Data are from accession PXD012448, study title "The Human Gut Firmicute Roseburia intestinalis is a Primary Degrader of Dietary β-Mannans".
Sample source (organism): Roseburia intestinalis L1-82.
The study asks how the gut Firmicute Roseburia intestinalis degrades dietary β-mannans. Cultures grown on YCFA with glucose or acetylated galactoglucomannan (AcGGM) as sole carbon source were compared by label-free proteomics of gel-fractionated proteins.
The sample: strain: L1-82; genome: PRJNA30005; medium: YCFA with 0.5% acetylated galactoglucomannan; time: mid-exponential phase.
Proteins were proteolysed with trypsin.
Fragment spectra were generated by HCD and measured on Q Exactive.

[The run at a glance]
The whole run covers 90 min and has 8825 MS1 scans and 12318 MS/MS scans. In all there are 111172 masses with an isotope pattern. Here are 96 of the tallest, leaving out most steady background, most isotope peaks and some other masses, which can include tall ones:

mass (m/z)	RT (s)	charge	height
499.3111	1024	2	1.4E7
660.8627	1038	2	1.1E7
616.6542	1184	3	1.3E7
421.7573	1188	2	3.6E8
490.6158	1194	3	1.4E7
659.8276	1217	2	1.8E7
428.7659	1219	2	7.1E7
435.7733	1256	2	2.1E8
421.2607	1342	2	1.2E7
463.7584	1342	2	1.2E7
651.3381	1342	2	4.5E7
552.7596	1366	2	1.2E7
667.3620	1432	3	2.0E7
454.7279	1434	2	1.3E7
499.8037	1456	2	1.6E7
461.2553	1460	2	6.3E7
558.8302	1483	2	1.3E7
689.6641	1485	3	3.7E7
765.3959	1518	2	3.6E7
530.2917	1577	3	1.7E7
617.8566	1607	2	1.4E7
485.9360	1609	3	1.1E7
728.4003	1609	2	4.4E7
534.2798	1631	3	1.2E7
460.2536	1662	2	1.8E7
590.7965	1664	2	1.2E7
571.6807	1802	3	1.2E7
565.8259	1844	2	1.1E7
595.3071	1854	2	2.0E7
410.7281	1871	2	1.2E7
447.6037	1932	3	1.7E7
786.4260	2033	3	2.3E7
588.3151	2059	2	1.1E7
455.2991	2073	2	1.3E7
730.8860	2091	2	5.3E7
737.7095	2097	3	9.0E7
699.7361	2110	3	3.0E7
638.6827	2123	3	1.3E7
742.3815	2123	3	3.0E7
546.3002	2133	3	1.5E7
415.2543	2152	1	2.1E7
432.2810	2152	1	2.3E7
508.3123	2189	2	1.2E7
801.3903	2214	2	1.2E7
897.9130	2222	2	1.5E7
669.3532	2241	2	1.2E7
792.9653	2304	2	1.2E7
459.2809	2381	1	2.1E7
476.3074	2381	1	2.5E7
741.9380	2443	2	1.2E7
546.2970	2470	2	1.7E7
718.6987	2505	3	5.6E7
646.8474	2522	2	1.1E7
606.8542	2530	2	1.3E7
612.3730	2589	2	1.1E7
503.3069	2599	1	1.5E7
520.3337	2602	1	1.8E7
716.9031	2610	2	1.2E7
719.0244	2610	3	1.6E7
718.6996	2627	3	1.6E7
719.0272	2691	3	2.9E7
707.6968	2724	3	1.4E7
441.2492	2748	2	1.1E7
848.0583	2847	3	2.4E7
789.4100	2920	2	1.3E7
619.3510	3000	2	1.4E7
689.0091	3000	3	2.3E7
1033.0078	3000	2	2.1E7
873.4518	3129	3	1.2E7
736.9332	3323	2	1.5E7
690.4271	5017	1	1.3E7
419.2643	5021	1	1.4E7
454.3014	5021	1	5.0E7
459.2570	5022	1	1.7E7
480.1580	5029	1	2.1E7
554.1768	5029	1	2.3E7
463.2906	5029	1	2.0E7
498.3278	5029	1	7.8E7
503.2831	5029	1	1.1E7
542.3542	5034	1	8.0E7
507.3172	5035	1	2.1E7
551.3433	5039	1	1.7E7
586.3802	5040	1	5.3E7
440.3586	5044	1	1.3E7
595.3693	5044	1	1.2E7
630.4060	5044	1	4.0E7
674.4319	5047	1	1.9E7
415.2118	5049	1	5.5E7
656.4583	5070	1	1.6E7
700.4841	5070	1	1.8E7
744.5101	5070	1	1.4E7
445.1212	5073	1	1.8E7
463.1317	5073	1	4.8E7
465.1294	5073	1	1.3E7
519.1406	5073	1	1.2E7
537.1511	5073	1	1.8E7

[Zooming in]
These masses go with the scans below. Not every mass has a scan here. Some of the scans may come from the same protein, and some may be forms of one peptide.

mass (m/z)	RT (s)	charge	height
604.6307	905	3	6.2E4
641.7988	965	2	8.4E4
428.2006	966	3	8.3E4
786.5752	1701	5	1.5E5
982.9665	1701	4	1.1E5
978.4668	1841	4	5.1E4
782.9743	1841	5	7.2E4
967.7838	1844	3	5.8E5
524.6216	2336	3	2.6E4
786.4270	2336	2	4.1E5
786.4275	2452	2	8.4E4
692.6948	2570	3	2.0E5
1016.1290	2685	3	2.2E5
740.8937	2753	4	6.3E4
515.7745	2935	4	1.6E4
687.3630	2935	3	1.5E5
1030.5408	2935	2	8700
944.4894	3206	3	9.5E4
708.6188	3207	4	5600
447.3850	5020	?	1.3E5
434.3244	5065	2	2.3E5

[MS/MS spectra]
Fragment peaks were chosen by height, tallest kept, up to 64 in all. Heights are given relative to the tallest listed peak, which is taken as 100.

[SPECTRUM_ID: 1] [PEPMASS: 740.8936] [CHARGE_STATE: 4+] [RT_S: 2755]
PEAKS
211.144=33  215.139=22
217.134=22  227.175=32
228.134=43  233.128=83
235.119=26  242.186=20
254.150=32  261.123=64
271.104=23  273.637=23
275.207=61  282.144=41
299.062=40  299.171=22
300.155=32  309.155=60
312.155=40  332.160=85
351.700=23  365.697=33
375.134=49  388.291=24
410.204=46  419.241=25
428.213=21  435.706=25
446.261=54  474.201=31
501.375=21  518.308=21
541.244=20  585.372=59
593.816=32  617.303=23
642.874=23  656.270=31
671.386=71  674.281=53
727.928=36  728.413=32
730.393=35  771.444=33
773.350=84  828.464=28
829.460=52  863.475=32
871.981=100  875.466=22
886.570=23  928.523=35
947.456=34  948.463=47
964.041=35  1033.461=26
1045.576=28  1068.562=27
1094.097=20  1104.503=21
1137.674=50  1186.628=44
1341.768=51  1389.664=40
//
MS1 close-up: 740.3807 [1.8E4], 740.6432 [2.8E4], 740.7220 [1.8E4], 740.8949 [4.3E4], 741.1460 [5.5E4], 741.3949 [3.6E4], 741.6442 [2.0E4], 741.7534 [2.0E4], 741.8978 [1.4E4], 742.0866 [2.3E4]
Peaks accounted for:
  275.21 y2 +KK
  388.29 y3 +L
  501.38 y4 +L
  886.57 y8
  1137.67 y11 +GGH
  642.87 y12^2 +F
  1341.77 y13 +G
  671.39 y13^2
  727.93 y14^2 +L
  771.44 y15^2 +S
  828.46 y16^2 +N
  871.98 y17^2 +S
  928.52 y18^2 +L
  964.04 y19^2 +A
  1045.58 y20^2 +Y
  1094.10 y21^2 +P
  300.16 b3 +EAV
  428.21 b4 +Q
  674.28 b6 +MD
  773.35 b7 +V
  1033.46 b9 +PY
  1104.50 b10 +A
  863.48 y17-NH3^2
  282.14 b3-H2O
  410.20 b4-H2O
  541.24 b5-H2O
  656.27 b6-H2O
  227.18 int(IL)
  228.13 int(VQ)
  233.13 int(PY-CO)
  242.19 int(LK)
  261.12 int(PY)
  299.17 int(AVQ)
  312.16 int(DVP)
  332.16 int(PYA)
  375.13 int(QMD)
  474.20 int(VQMD)
Suggested sequence: EAVQMDVPYALSNSLGFGGHNASILLKK picked at isotope +1
Est. probability: 0.99

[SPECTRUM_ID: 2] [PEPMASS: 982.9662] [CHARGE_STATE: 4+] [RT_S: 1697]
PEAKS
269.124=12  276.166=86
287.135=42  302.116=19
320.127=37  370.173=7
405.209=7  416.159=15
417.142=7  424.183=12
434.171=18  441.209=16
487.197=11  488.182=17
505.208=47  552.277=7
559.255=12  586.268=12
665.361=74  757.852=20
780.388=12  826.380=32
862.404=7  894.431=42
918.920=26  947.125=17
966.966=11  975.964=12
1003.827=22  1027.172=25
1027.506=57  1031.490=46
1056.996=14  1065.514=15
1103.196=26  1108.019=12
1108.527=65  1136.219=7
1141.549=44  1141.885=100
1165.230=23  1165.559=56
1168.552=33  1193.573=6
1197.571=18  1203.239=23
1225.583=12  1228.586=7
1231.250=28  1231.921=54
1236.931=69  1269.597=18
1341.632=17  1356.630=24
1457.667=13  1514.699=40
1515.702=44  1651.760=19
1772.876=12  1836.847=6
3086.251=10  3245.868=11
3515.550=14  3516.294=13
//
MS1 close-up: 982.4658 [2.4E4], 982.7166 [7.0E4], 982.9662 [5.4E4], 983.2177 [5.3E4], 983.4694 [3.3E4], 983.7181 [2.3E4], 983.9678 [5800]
Peaks accounted for:
  276.17 y2 +TR
  405.21 y3 +E
  552.28 y4 +F
  665.36 y5 +L
  780.39 y6 +D
  894.43 y7 +N
  1031.49 y8 +H
  1168.55 y9 +H
  1269.60 y10 +T
  1356.63 y11 +S
  1457.67 y12 +T
  1514.70 y13 +G
  757.85 y13^2
  1651.76 y14 +H
  826.38 y14^2
  1836.85 y16 +NA
  918.92 y16^2
  1057.00 y18^2 +YI
  1228.59 y21^2 +EIT
  862.40 y22^3 +E
  1341.63 y23^2 +P
  1027.17 y27^3
  1065.51 y28^3 +D
  1108.53 y29^3 +E
  1141.55 y30^3 +V
  1165.23 y31^3 +A
  1203.24 y32^3 +N
  1236.93 y33^3 +T
  320.13 b3 +AM[+15.9949]T
  434.17 b4 +N
  505.21 b5 +A
  302.12 b3-H2O
  370.17 b4-CH4SO
  416.16 b4-H2O
  417.14 b4-NH3
  441.21 b5-CH4SO
  487.20 b5-H2O
  488.18 b5-NH3
  586.27 b6-H2O
  269.12 int(TNA-H2O)
  287.14 int(TNA)
  1027.51 y27^3+i
  1141.89 y30^3+i
  1165.56 y31^3+i
  1515.70 y13+i
Suggested sequence: AM[+15.9949]TNAVEDAGIRPEEITYINAHGTSTHHNDLFETR picked at isotope +2
Est. probability: 0.99

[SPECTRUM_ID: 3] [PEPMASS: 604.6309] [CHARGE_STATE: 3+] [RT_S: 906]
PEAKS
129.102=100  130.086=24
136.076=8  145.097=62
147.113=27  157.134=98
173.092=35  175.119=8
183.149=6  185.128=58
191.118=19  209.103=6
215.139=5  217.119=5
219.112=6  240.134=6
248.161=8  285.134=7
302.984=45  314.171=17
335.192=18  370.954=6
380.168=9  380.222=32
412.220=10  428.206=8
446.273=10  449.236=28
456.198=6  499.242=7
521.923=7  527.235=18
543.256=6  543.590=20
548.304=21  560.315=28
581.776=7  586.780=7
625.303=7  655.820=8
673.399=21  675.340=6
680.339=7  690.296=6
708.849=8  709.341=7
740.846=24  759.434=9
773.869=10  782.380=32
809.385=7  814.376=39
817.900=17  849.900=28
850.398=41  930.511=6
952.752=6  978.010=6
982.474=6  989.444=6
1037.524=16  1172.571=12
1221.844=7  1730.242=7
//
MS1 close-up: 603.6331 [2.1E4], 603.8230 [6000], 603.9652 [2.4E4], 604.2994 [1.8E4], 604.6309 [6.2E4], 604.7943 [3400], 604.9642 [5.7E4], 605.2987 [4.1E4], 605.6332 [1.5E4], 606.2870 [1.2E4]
Peaks accounted for:
  147.11 y1 +K
  248.16 y2 +T
  335.19 y3 +S
  449.24 y4 +N
  548.30 y5 +V
  412.22 y7^2 +M[+15.9949]K
  1172.57 y10 +AYD
  586.78 y10^2
  740.85 y13^2 +GNH
  814.38 y14^2 +F
  543.26 y14^3
  849.90 y15^2 +A
  185.13 b2 +LA
  989.44 b9
  129.10 y1-H2O
  130.09 y1-NH3
  759.43 y7-CH4SO
  380.22 y7-CH4SO^2
  1037.52 y9-CH4SO
  708.85 y13-CH4SO^2
  782.38 y14-CH4SO^2
  817.90 y15-CH4SO^2
  157.13 a2
  380.17 int(GNHA)
  456.20 int(FGNH)
  136.08 Y immonium
  850.40 y15^2+i
Suggested sequence: LAFGNHAYDM[+15.9949]KVNSTK
Est. probability: 0.99

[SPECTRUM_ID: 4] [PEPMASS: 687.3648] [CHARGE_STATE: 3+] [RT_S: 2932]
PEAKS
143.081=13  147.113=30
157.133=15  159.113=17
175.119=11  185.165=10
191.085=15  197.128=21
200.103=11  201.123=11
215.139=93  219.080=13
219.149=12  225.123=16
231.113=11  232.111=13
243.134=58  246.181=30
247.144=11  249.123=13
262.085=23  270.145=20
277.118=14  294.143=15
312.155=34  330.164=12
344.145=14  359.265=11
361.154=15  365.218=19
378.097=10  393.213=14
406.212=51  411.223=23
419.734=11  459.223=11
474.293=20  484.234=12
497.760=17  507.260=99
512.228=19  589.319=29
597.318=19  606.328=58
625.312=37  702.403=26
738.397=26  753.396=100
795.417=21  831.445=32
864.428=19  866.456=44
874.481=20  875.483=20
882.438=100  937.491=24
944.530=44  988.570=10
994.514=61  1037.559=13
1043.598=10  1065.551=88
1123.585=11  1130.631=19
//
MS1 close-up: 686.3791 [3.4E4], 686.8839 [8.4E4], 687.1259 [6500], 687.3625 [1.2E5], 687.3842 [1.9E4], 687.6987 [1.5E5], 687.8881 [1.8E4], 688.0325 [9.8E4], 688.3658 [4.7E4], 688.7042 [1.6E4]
Peaks accounted for:
  147.11 y1 +K
  246.18 y2 +V
  406.21 y3 +C[+57.0215]
  507.26 y4 +T
  606.33 y5 +V
  753.40 y6 +F
  882.44 y7 +E
  1123.59 y10 +GAI
  219.08 b2 +SM
  512.23 b5 +VGH
  625.31 b6 +L
  738.40 b7 +L
  795.42 b8 +G
  866.46 b9 +A
  937.49 b10 +A
  994.51 b11 +G
  497.76 b11^2
  1065.55 b12 +A
  864.43 y7-H2O
  191.09 a2
  484.23 a5
  597.32 a6
  1037.56 a12
  143.08 int(AA)
  200.10 int(GAA)
  201.12 int(VT)
  215.14 int(IE-CO)
  219.15 int(FV-CO)
  225.12 int(IE-H2O)
  243.13 int(IE)
  247.14 int(FV)
  249.12 int(EF-CO)
  262.09 int(TC[+57.0215])
  277.12 int(EF)
  361.15 int(VTC[+57.0215])
Suggested sequence: SMVGHLLGAAGAIEFVTC[+57.0215]VK
Est. probability: 0.99

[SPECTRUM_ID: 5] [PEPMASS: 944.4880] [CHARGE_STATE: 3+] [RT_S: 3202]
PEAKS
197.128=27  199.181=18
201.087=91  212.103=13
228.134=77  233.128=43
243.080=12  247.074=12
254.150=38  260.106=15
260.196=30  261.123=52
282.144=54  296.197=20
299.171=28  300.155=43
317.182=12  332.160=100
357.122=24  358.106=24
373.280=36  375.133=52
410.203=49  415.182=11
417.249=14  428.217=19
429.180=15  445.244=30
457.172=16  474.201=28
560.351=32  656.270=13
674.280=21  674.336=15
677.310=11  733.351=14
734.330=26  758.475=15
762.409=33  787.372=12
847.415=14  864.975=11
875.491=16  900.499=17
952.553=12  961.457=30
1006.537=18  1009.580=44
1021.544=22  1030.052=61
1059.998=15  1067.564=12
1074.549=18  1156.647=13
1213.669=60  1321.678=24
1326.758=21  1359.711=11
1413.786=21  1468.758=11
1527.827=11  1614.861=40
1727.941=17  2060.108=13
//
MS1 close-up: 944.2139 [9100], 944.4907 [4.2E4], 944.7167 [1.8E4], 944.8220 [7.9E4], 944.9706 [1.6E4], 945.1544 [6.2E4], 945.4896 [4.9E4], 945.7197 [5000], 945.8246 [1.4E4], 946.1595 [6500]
Peaks accounted for:
  260.20 y2 +LK
  373.28 y3 +L
  758.48 y7
  952.55 y9 +GH
  1009.58 y10 +G
  1156.65 y11 +F
  1213.67 y12 +G
  1326.76 y13 +L
  1413.79 y14 +S
  1527.83 y15 +N
  1614.86 y16 +S
  1727.94 y17 +L
  1030.05 y20^2 +PYA
  201.09 b2 +EA
  300.16 b3 +V
  428.22 b4 +Q
  674.28 b6 +MD
  1021.54 y20-NH3^2
  282.14 b3-H2O
  410.20 b4-H2O
  656.27 b6-H2O
  197.13 int(VP)
  228.13 int(VQ)
  233.13 int(PY-CO)
  247.07 int(MD)
  260.11 int(QM)
  261.12 int(PY)
  299.17 int(AVQ)
  332.16 int(PYA)
  375.13 int(QMD)
  445.24 int(PYAL)
  474.20 int(VQMD)
Suggested sequence: EAVQMDVPYALSNSLGFGGHNASILLK
Est. probability: 0.99

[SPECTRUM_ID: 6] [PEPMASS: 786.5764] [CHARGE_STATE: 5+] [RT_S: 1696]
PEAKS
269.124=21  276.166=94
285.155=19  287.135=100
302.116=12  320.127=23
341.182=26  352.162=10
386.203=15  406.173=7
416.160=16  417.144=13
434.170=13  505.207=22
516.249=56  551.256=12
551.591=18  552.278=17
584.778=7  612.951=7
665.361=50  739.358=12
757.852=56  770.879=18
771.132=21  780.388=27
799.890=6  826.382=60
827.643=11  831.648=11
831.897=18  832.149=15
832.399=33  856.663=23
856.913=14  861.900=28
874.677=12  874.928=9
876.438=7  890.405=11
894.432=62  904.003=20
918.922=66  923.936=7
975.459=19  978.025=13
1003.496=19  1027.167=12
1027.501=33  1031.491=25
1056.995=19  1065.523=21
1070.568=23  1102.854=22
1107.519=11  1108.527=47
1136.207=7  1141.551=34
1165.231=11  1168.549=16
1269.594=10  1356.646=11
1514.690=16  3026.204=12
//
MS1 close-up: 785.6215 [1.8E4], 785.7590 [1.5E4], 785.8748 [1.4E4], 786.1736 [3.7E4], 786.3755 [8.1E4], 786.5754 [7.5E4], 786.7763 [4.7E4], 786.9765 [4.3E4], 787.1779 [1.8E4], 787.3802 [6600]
Peaks accounted for:
  276.17 y2 +TR
  552.28 y4 +FE
  665.36 y5 +L
  780.39 y6 +D
  894.43 y7 +N
  1031.49 y8 +H
  516.25 y8^2
  1168.55 y9 +H
  584.78 y9^2
  1269.59 y10 +T
  1514.69 y13 +GTS
  757.85 y13^2
  826.38 y14^2 +H
  551.26 y14^3
  861.90 y15^2 +A
  918.92 y16^2 +N
  612.95 y16^3
  975.46 y17^2 +I
  1057.00 y18^2 +Y
  1107.52 y19^2 +T
  1003.50 y26^3
  1027.17 y27^3 +A
  1108.53 y29^3 +ED
  1141.55 y30^3 +V
  1165.23 y31^3 +A
  320.13 b3 +AM[+15.9949]T
  434.17 b4 +N
  505.21 b5 +A
  302.12 b3-H2O
  416.16 b4-H2O
  417.14 b4-NH3
  406.17 a4
  269.12 int(TNA-H2O)
  285.16 int(NAV)
  287.14 int(TNA)
  386.20 int(TNAV)
  551.59 y14^3+i
  1027.50 y27^3+i
Suggested sequence: AM[+15.9949]TNAVEDAGIRPEEITYINAHGTSTHHNDLFETR picked at isotope +2
Est. probability: 0.99

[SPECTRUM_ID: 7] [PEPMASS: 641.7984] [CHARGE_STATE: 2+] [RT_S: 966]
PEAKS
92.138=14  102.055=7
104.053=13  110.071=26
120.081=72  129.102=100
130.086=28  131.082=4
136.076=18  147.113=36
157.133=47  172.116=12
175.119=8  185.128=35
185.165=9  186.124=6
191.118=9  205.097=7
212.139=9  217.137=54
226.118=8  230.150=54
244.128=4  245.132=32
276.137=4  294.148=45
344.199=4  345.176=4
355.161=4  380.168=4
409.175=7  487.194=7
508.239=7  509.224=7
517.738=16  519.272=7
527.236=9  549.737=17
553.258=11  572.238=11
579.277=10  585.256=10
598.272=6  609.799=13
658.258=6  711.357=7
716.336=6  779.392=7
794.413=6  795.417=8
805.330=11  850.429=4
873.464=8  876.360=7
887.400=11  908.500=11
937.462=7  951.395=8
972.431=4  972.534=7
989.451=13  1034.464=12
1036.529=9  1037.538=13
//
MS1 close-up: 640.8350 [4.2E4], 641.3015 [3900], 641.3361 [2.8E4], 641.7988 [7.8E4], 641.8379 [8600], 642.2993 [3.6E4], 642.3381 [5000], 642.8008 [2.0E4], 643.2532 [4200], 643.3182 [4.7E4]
Relative to scan 3, the neutral mass is about 529.29 Da lighter. Recurring here: scan 3's b2, b9 and y1. Shifted by that mass, divided by the ion's charge: that scan's y14^2 to 549.74 (y9^2 here), y15^2 to 585.26 (y10^2 here).
Peaks accounted for:
  147.11 y1 +K
  294.15 y2 +M[+15.9949]
  409.18 y3 +D
  572.24 y4 +Y
  951.40 y8
  549.74 y9^2 +F
  585.26 y10^2 +A
  185.13 b2 +LA
  711.36 b7
  989.45 b9 +YD
  129.10 y1-H2O
  130.09 y1-NH3
  230.15 y2-CH4SO
  276.14 y2-H2O
  345.18 y3-CH4SO
  508.24 y4-CH4SO
  579.28 y5-CH4SO
  716.34 y6-CH4SO
  876.36 y7-H2O
  887.40 y8-CH4SO
  1034.46 y9-CH4SO
  517.74 y9-CH4SO^2
  553.26 y10-CH4SO^2
  157.13 a2
  609.80 parent-CH4SO^2
  205.10 int(FG)
  380.17 int(GNHA)
  487.19 int(HAYD)
  104.05 M immonium
  110.07 H immonium
  120.08 F immonium
  136.08 Y immonium
Suggested sequence: LAFGNHAYDM[+15.9949]K
Est. probability: 0.99

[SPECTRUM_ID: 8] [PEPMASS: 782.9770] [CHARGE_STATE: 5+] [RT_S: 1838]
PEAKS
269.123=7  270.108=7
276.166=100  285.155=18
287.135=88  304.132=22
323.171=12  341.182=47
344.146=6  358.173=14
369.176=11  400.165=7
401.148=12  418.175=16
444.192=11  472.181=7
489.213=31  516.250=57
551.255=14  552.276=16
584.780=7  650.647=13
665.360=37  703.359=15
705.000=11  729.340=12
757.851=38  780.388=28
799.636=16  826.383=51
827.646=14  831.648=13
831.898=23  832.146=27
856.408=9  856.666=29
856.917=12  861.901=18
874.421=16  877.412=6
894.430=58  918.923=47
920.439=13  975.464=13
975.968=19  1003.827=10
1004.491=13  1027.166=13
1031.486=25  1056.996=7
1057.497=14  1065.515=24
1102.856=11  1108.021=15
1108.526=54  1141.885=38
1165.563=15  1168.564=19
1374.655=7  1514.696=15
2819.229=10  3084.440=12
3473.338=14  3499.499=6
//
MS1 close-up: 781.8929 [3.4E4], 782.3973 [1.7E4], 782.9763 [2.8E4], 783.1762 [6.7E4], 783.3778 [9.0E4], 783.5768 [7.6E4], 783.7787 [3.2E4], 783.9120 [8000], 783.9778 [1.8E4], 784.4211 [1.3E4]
Peaks accounted for:
  276.17 y2 +TR
  552.28 y4 +FE
  665.36 y5 +L
  780.39 y6 +D
  894.43 y7 +N
  1031.49 y8 +H
  516.25 y8^2
  584.78 y9^2 +H
  729.34 y12^2 +TST
  1514.70 y13 +G
  757.85 y13^2
  826.38 y14^2 +H
  551.26 y14^3
  861.90 y15^2 +A
  918.92 y16^2 +N
  975.46 y17^2 +I
  650.65 y17^3
  1057.00 y18^2 +Y
  705.00 y18^3
  1027.17 y27^3
  1065.52 y28^3 +D
  1108.53 y29^3 +E
  304.13 b3 +AMT
  418.18 b4 +N
  489.21 b5 +A
  877.41 y7-NH3
  400.17 b4-H2O
  401.15 b4-NH3
  472.18 b5-NH3
  269.12 int(TNA-H2O)
  285.16 int(NAV)
  287.14 int(TNA)
  344.15 int(VED)
  975.97 y17^2+i
  1057.50 y18^2+i
Suggested sequence: AMTNAVEDAGIRPEEITYINAHGTSTHHNDLFETR
Est. probability: 0.99

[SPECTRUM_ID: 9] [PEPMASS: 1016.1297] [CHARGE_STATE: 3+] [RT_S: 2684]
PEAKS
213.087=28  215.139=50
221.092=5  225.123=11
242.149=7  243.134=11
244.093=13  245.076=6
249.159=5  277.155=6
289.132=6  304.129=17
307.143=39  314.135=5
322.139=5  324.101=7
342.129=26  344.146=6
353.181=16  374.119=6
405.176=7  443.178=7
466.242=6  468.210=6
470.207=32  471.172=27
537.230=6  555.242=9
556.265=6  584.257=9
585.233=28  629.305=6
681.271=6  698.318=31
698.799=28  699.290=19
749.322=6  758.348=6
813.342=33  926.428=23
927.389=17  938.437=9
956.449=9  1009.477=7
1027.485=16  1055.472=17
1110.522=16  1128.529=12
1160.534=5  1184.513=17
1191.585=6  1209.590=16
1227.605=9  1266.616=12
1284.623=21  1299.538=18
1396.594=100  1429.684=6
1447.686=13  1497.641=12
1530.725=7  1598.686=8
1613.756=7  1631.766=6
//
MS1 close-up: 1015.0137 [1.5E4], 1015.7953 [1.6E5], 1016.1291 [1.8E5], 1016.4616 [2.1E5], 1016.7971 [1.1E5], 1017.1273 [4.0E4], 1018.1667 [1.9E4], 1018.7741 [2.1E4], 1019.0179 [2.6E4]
Peaks accounted for:
  307.14 y2 +C[+57.0215]K
  470.21 y3 +Y
  585.23 y4 +D
  698.32 y5 +L
  813.34 y6 +D
  926.43 y7 +L
  1055.47 y8 +E
  1184.51 y9 +E
  1299.54 y10 +D
  1396.59 y11 +P
  698.80 y11^2
  1497.64 y12 +T
  749.32 y12^2
  1598.69 y13 +T
  243.13 b2 +EI
  956.45 b8
  1027.49 b9 +A
  1128.53 b10 +T
  1227.61 b11 +V
  1284.62 b12 +G
  1447.69 b13 +Y
  289.13 y2-H2O
  225.12 b2-H2O
  353.18 b3-H2O
  468.21 b4-H2O
  555.24 b5-H2O
  938.44 b8-H2O
  1009.48 b9-H2O
  1110.52 b10-H2O
  1209.59 b11-H2O
  1266.62 b12-H2O
  1429.68 b13-H2O
  1530.73 b14-H2O
  1631.77 b15-H2O
  215.14 a2
  213.09 int(PD)
  221.09 int(GY)
  242.15 int(IQ)
  244.09 int(QD)
  245.08 int(DE)
  304.13 int(GYT-H2O)
  314.14 int(TPD)
  322.14 int(GYT)
  324.10 int(YC[+57.0215])
  342.13 int(PDE)
  344.15 int(DLD)
  374.12 int(DEE)
  443.18 int(TPDE)
  471.17 int(PDEE)
  584.26 int(PDEEL)
Suggested sequence: EIQDSFVHATVGYTTPDEELDLDYC[+57.0215]K picked at isotope +1
Est. probability: 0.99

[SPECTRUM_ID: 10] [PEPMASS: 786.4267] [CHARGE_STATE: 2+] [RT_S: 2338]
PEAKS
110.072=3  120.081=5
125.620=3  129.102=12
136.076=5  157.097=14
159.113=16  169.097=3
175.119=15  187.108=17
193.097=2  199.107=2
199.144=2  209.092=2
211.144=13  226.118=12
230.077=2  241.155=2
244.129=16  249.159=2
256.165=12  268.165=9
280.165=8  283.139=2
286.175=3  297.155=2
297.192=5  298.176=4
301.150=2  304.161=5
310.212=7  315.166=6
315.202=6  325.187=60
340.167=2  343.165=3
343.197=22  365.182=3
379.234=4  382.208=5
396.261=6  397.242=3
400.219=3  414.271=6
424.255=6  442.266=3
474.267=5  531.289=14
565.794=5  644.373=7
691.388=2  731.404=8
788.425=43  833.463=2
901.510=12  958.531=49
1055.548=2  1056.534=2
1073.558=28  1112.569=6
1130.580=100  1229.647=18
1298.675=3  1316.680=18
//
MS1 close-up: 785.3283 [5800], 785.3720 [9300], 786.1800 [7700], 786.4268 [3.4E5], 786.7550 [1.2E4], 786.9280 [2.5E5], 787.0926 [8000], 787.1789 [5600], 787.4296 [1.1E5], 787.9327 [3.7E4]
Peaks accounted for:
  175.12 y1 +R
  304.16 y2 +E
  474.27 y4 +GI
  531.29 y5 +G
  644.37 y6 +L
  731.40 y7 +S
  788.43 y8 +G
  901.51 y9 +I
  958.53 y10 +G
  1073.56 y11 +N[+0.9840]
  1130.58 y12 +G
  565.79 y12^2
  1229.65 y13 +V
  1316.68 y14 +S
  157.10 b2 +VG
  256.17 b3 +V
  343.20 b4 +S
  442.27 b5 +V
  400.22 y3-NH3
  1055.55 y11-H2O
  1056.53 y11-NH3
  1112.57 y12-H2O
  1298.68 y14-H2O
  325.19 b4-H2O
  424.26 b5-H2O
  129.10 a2
  315.20 a4
  414.27 a5
  159.11 int(VS-CO)
  169.10 int(VS-H2O)
  187.11 int(VS)
  226.12 int(GVS-H2O)
  230.08 int(GN[+0.9840]G)
  244.13 int(GVS)
  268.17 int(VSV-H2O)
  286.18 int(VSV)
  315.17 int(GIGS)
Suggested sequence: VGVSVGN[+0.9840]GIGSLGGIER
Est. probability: 0.99

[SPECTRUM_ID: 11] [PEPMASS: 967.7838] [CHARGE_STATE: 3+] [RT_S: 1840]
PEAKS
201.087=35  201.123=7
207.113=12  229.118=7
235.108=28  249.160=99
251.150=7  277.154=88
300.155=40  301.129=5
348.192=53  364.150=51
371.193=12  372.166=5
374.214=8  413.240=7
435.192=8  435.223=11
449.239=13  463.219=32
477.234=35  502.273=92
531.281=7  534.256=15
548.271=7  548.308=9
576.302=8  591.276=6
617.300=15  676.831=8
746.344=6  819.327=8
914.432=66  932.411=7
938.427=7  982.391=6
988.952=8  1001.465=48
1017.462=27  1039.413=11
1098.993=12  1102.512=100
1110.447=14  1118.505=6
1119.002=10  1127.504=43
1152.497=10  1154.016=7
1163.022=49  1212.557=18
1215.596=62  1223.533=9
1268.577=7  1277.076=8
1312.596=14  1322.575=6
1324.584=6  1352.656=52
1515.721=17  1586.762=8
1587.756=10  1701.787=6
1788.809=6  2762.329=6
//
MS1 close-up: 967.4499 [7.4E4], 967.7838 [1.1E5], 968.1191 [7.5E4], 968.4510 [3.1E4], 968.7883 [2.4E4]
Peaks accounted for:
  374.21 y4
  502.27 y6 +GA
  617.30 y7 +D
  746.34 y8 +E
  914.43 y10 +PA
  1001.47 y11 +S
  1102.51 y12 +T
  1215.60 y13 +I
  1352.66 y14 +H
  676.83 y14^2
  1515.72 y15 +Y
  1586.76 y16 +A
  1701.79 y17 +D
  1788.81 y18 +S
  938.43 y19^2 +S
  988.95 y20^2 +T
  1017.46 y21^2 +G
  1098.99 y22^2 +Y
  1127.50 y23^2 +G
  1163.02 y24^2 +A
  1212.56 y25^2 +V
  1277.08 y26^2 +E
  1312.60 y27^2 +A
  277.15 b2 +IY
  348.19 b3 +A
  477.23 b4 +E
  576.30 b5 +V
  1118.51 y23-H2O^2
  1154.02 y24-H2O^2
  249.16 a2
  449.24 a4
  548.31 a5
  201.09 int(AE)
  201.12 int(EV-CO)
  207.11 int(YA-CO)
  229.12 int(EV)
  235.11 int(YA)
  251.15 int(HI)
  300.16 int(AEV)
  301.13 int(YH)
  364.15 int(YAE)
  371.19 int(AEVA)
  372.17 int(AYH)
  463.22 int(YAEV)
  1119.00 y23-H2O^2+i
  1587.76 y16+i
Suggested sequence: IYAEVAGYGTSSDAYHITSPAEDGAGAAR picked at isotope +1
Est. probability: 0.99

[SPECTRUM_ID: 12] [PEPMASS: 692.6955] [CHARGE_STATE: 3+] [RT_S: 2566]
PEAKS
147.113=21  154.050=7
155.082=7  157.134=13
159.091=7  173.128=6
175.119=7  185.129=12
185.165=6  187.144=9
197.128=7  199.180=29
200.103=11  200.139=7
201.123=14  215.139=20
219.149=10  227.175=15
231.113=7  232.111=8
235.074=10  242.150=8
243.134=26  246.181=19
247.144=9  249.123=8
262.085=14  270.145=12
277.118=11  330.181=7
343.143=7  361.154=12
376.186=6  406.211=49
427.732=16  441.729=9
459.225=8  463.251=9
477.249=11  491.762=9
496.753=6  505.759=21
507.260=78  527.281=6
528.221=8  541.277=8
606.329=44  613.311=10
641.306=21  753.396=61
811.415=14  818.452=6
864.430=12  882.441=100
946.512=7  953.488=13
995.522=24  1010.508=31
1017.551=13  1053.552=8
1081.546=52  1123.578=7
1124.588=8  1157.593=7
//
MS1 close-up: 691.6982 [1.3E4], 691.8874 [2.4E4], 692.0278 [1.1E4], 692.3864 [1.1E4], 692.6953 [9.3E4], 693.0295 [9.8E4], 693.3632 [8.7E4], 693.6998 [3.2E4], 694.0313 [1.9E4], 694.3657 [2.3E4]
Relative to scan 4, the neutral mass is about 15.99 Da heavier. Recurring here: scan 4's y1, y2, y3, y4, y5, y6 and y10. Moved by the same mass: that scan's b2 to 235.07, b5 to 528.22, b6 to 641.31, b8 to 811.42, b10 to 953.49.
Peaks accounted for:
  147.11 y1 +K
  246.18 y2 +V
  406.21 y3 +C[+57.0215]
  507.26 y4 +T
  606.33 y5 +V
  753.40 y6 +F
  995.52 y8 +IE
  1123.58 y10 +GA
  235.07 b2 +SM[+15.9949]
  528.22 b5 +VGH
  641.31 b6 +L
  811.42 b8 +LG
  441.73 b9^2 +A
  953.49 b10 +A
  477.25 b10^2
  1010.51 b11 +G
  505.76 b11^2
  1081.55 b12 +A
  541.28 b12^2
  270.15 b3-CH4SO
  818.45 b9-CH4SO
  946.51 b11-CH4SO
  496.75 b11-H2O^2
  1017.55 b12-CH4SO
  613.31 a6
  1053.55 a12
  157.13 int(AI-CO)
  173.13 int(VT-CO)
  185.13 int(AI)
  199.18 int(LL-CO)
  200.10 int(GAA)
  201.12 int(VT)
  215.14 int(IE-CO)
  219.15 int(FV-CO)
  227.18 int(LL)
  242.15 int(LGA)
  243.13 int(IE)
  247.14 int(FV)
  249.12 int(EF-CO)
  262.09 int(TC[+57.0215])
  277.12 int(EF)
  343.14 int(VTC[+57.0215]-H2O)
  361.15 int(VTC[+57.0215])
  376.19 int(EFV)
  1124.59 y10+i
Suggested sequence: SM[+15.9949]VGHLLGAAGAIEFVTC[+57.0215]VK
Est. probability: 0.99

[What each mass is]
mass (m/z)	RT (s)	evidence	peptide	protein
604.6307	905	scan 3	LAFGNHAYDM[+15.9949]KVNSTK	fabF
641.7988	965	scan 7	LAFGNHAYDM[+15.9949]K	fabF
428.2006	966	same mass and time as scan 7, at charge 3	LAFGNHAYDM[+15.9949]K	fabF
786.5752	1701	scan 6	AM[+15.9949]TNAVEDAGIRPEEITYINAHGTSTHHNDLFETR picked at isotope +2	fabF
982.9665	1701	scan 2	AM[+15.9949]TNAVEDAGIRPEEITYINAHGTSTHHNDLFETR picked at isotope +2	fabF
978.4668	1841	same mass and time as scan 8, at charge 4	AMTNAVEDAGIRPEEITYINAHGTSTHHNDLFETR	fabF
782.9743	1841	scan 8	AMTNAVEDAGIRPEEITYINAHGTSTHHNDLFETR	fabF
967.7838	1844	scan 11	IYAEVAGYGTSSDAYHITSPAEDGAGAAR picked at isotope +1	fabF
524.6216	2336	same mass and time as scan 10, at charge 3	VGVSVGN[+0.9840]GIGSLGGIER	fabF
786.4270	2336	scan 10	VGVSVGN[+0.9840]GIGSLGGIER	fabF
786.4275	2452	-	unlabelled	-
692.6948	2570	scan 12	SM[+15.9949]VGHLLGAAGAIEFVTC[+57.0215]VK	fabF
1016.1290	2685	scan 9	EIQDSFVHATVGYTTPDEELDLDYC[+57.0215]K picked at isotope +1	fabF
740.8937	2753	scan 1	EAVQMDVPYALSNSLGFGGHNASILLKK picked at isotope +1	fabF
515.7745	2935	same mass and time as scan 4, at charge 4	SMVGHLLGAAGAIEFVTC[+57.0215]VK	fabF
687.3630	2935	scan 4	SMVGHLLGAAGAIEFVTC[+57.0215]VK	fabF
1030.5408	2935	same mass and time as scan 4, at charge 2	SMVGHLLGAAGAIEFVTC[+57.0215]VK	fabF
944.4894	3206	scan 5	EAVQMDVPYALSNSLGFGGHNASILLK	fabF
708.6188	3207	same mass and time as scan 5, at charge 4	EAVQMDVPYALSNSLGFGGHNASILLK	fabF
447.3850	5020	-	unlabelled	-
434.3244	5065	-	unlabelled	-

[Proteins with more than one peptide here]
- Scans 1, 2, 3, 4, 5, 6, 7, 8, 9, 10, 11 and 12: 9 peptides of 3-oxoacyl-[acyl-carrier-protein] synthase 2 (fabF, A0AAQ2Z629). These scans cover residues 100-116, 252-315 and 319-408 of its 411 residues.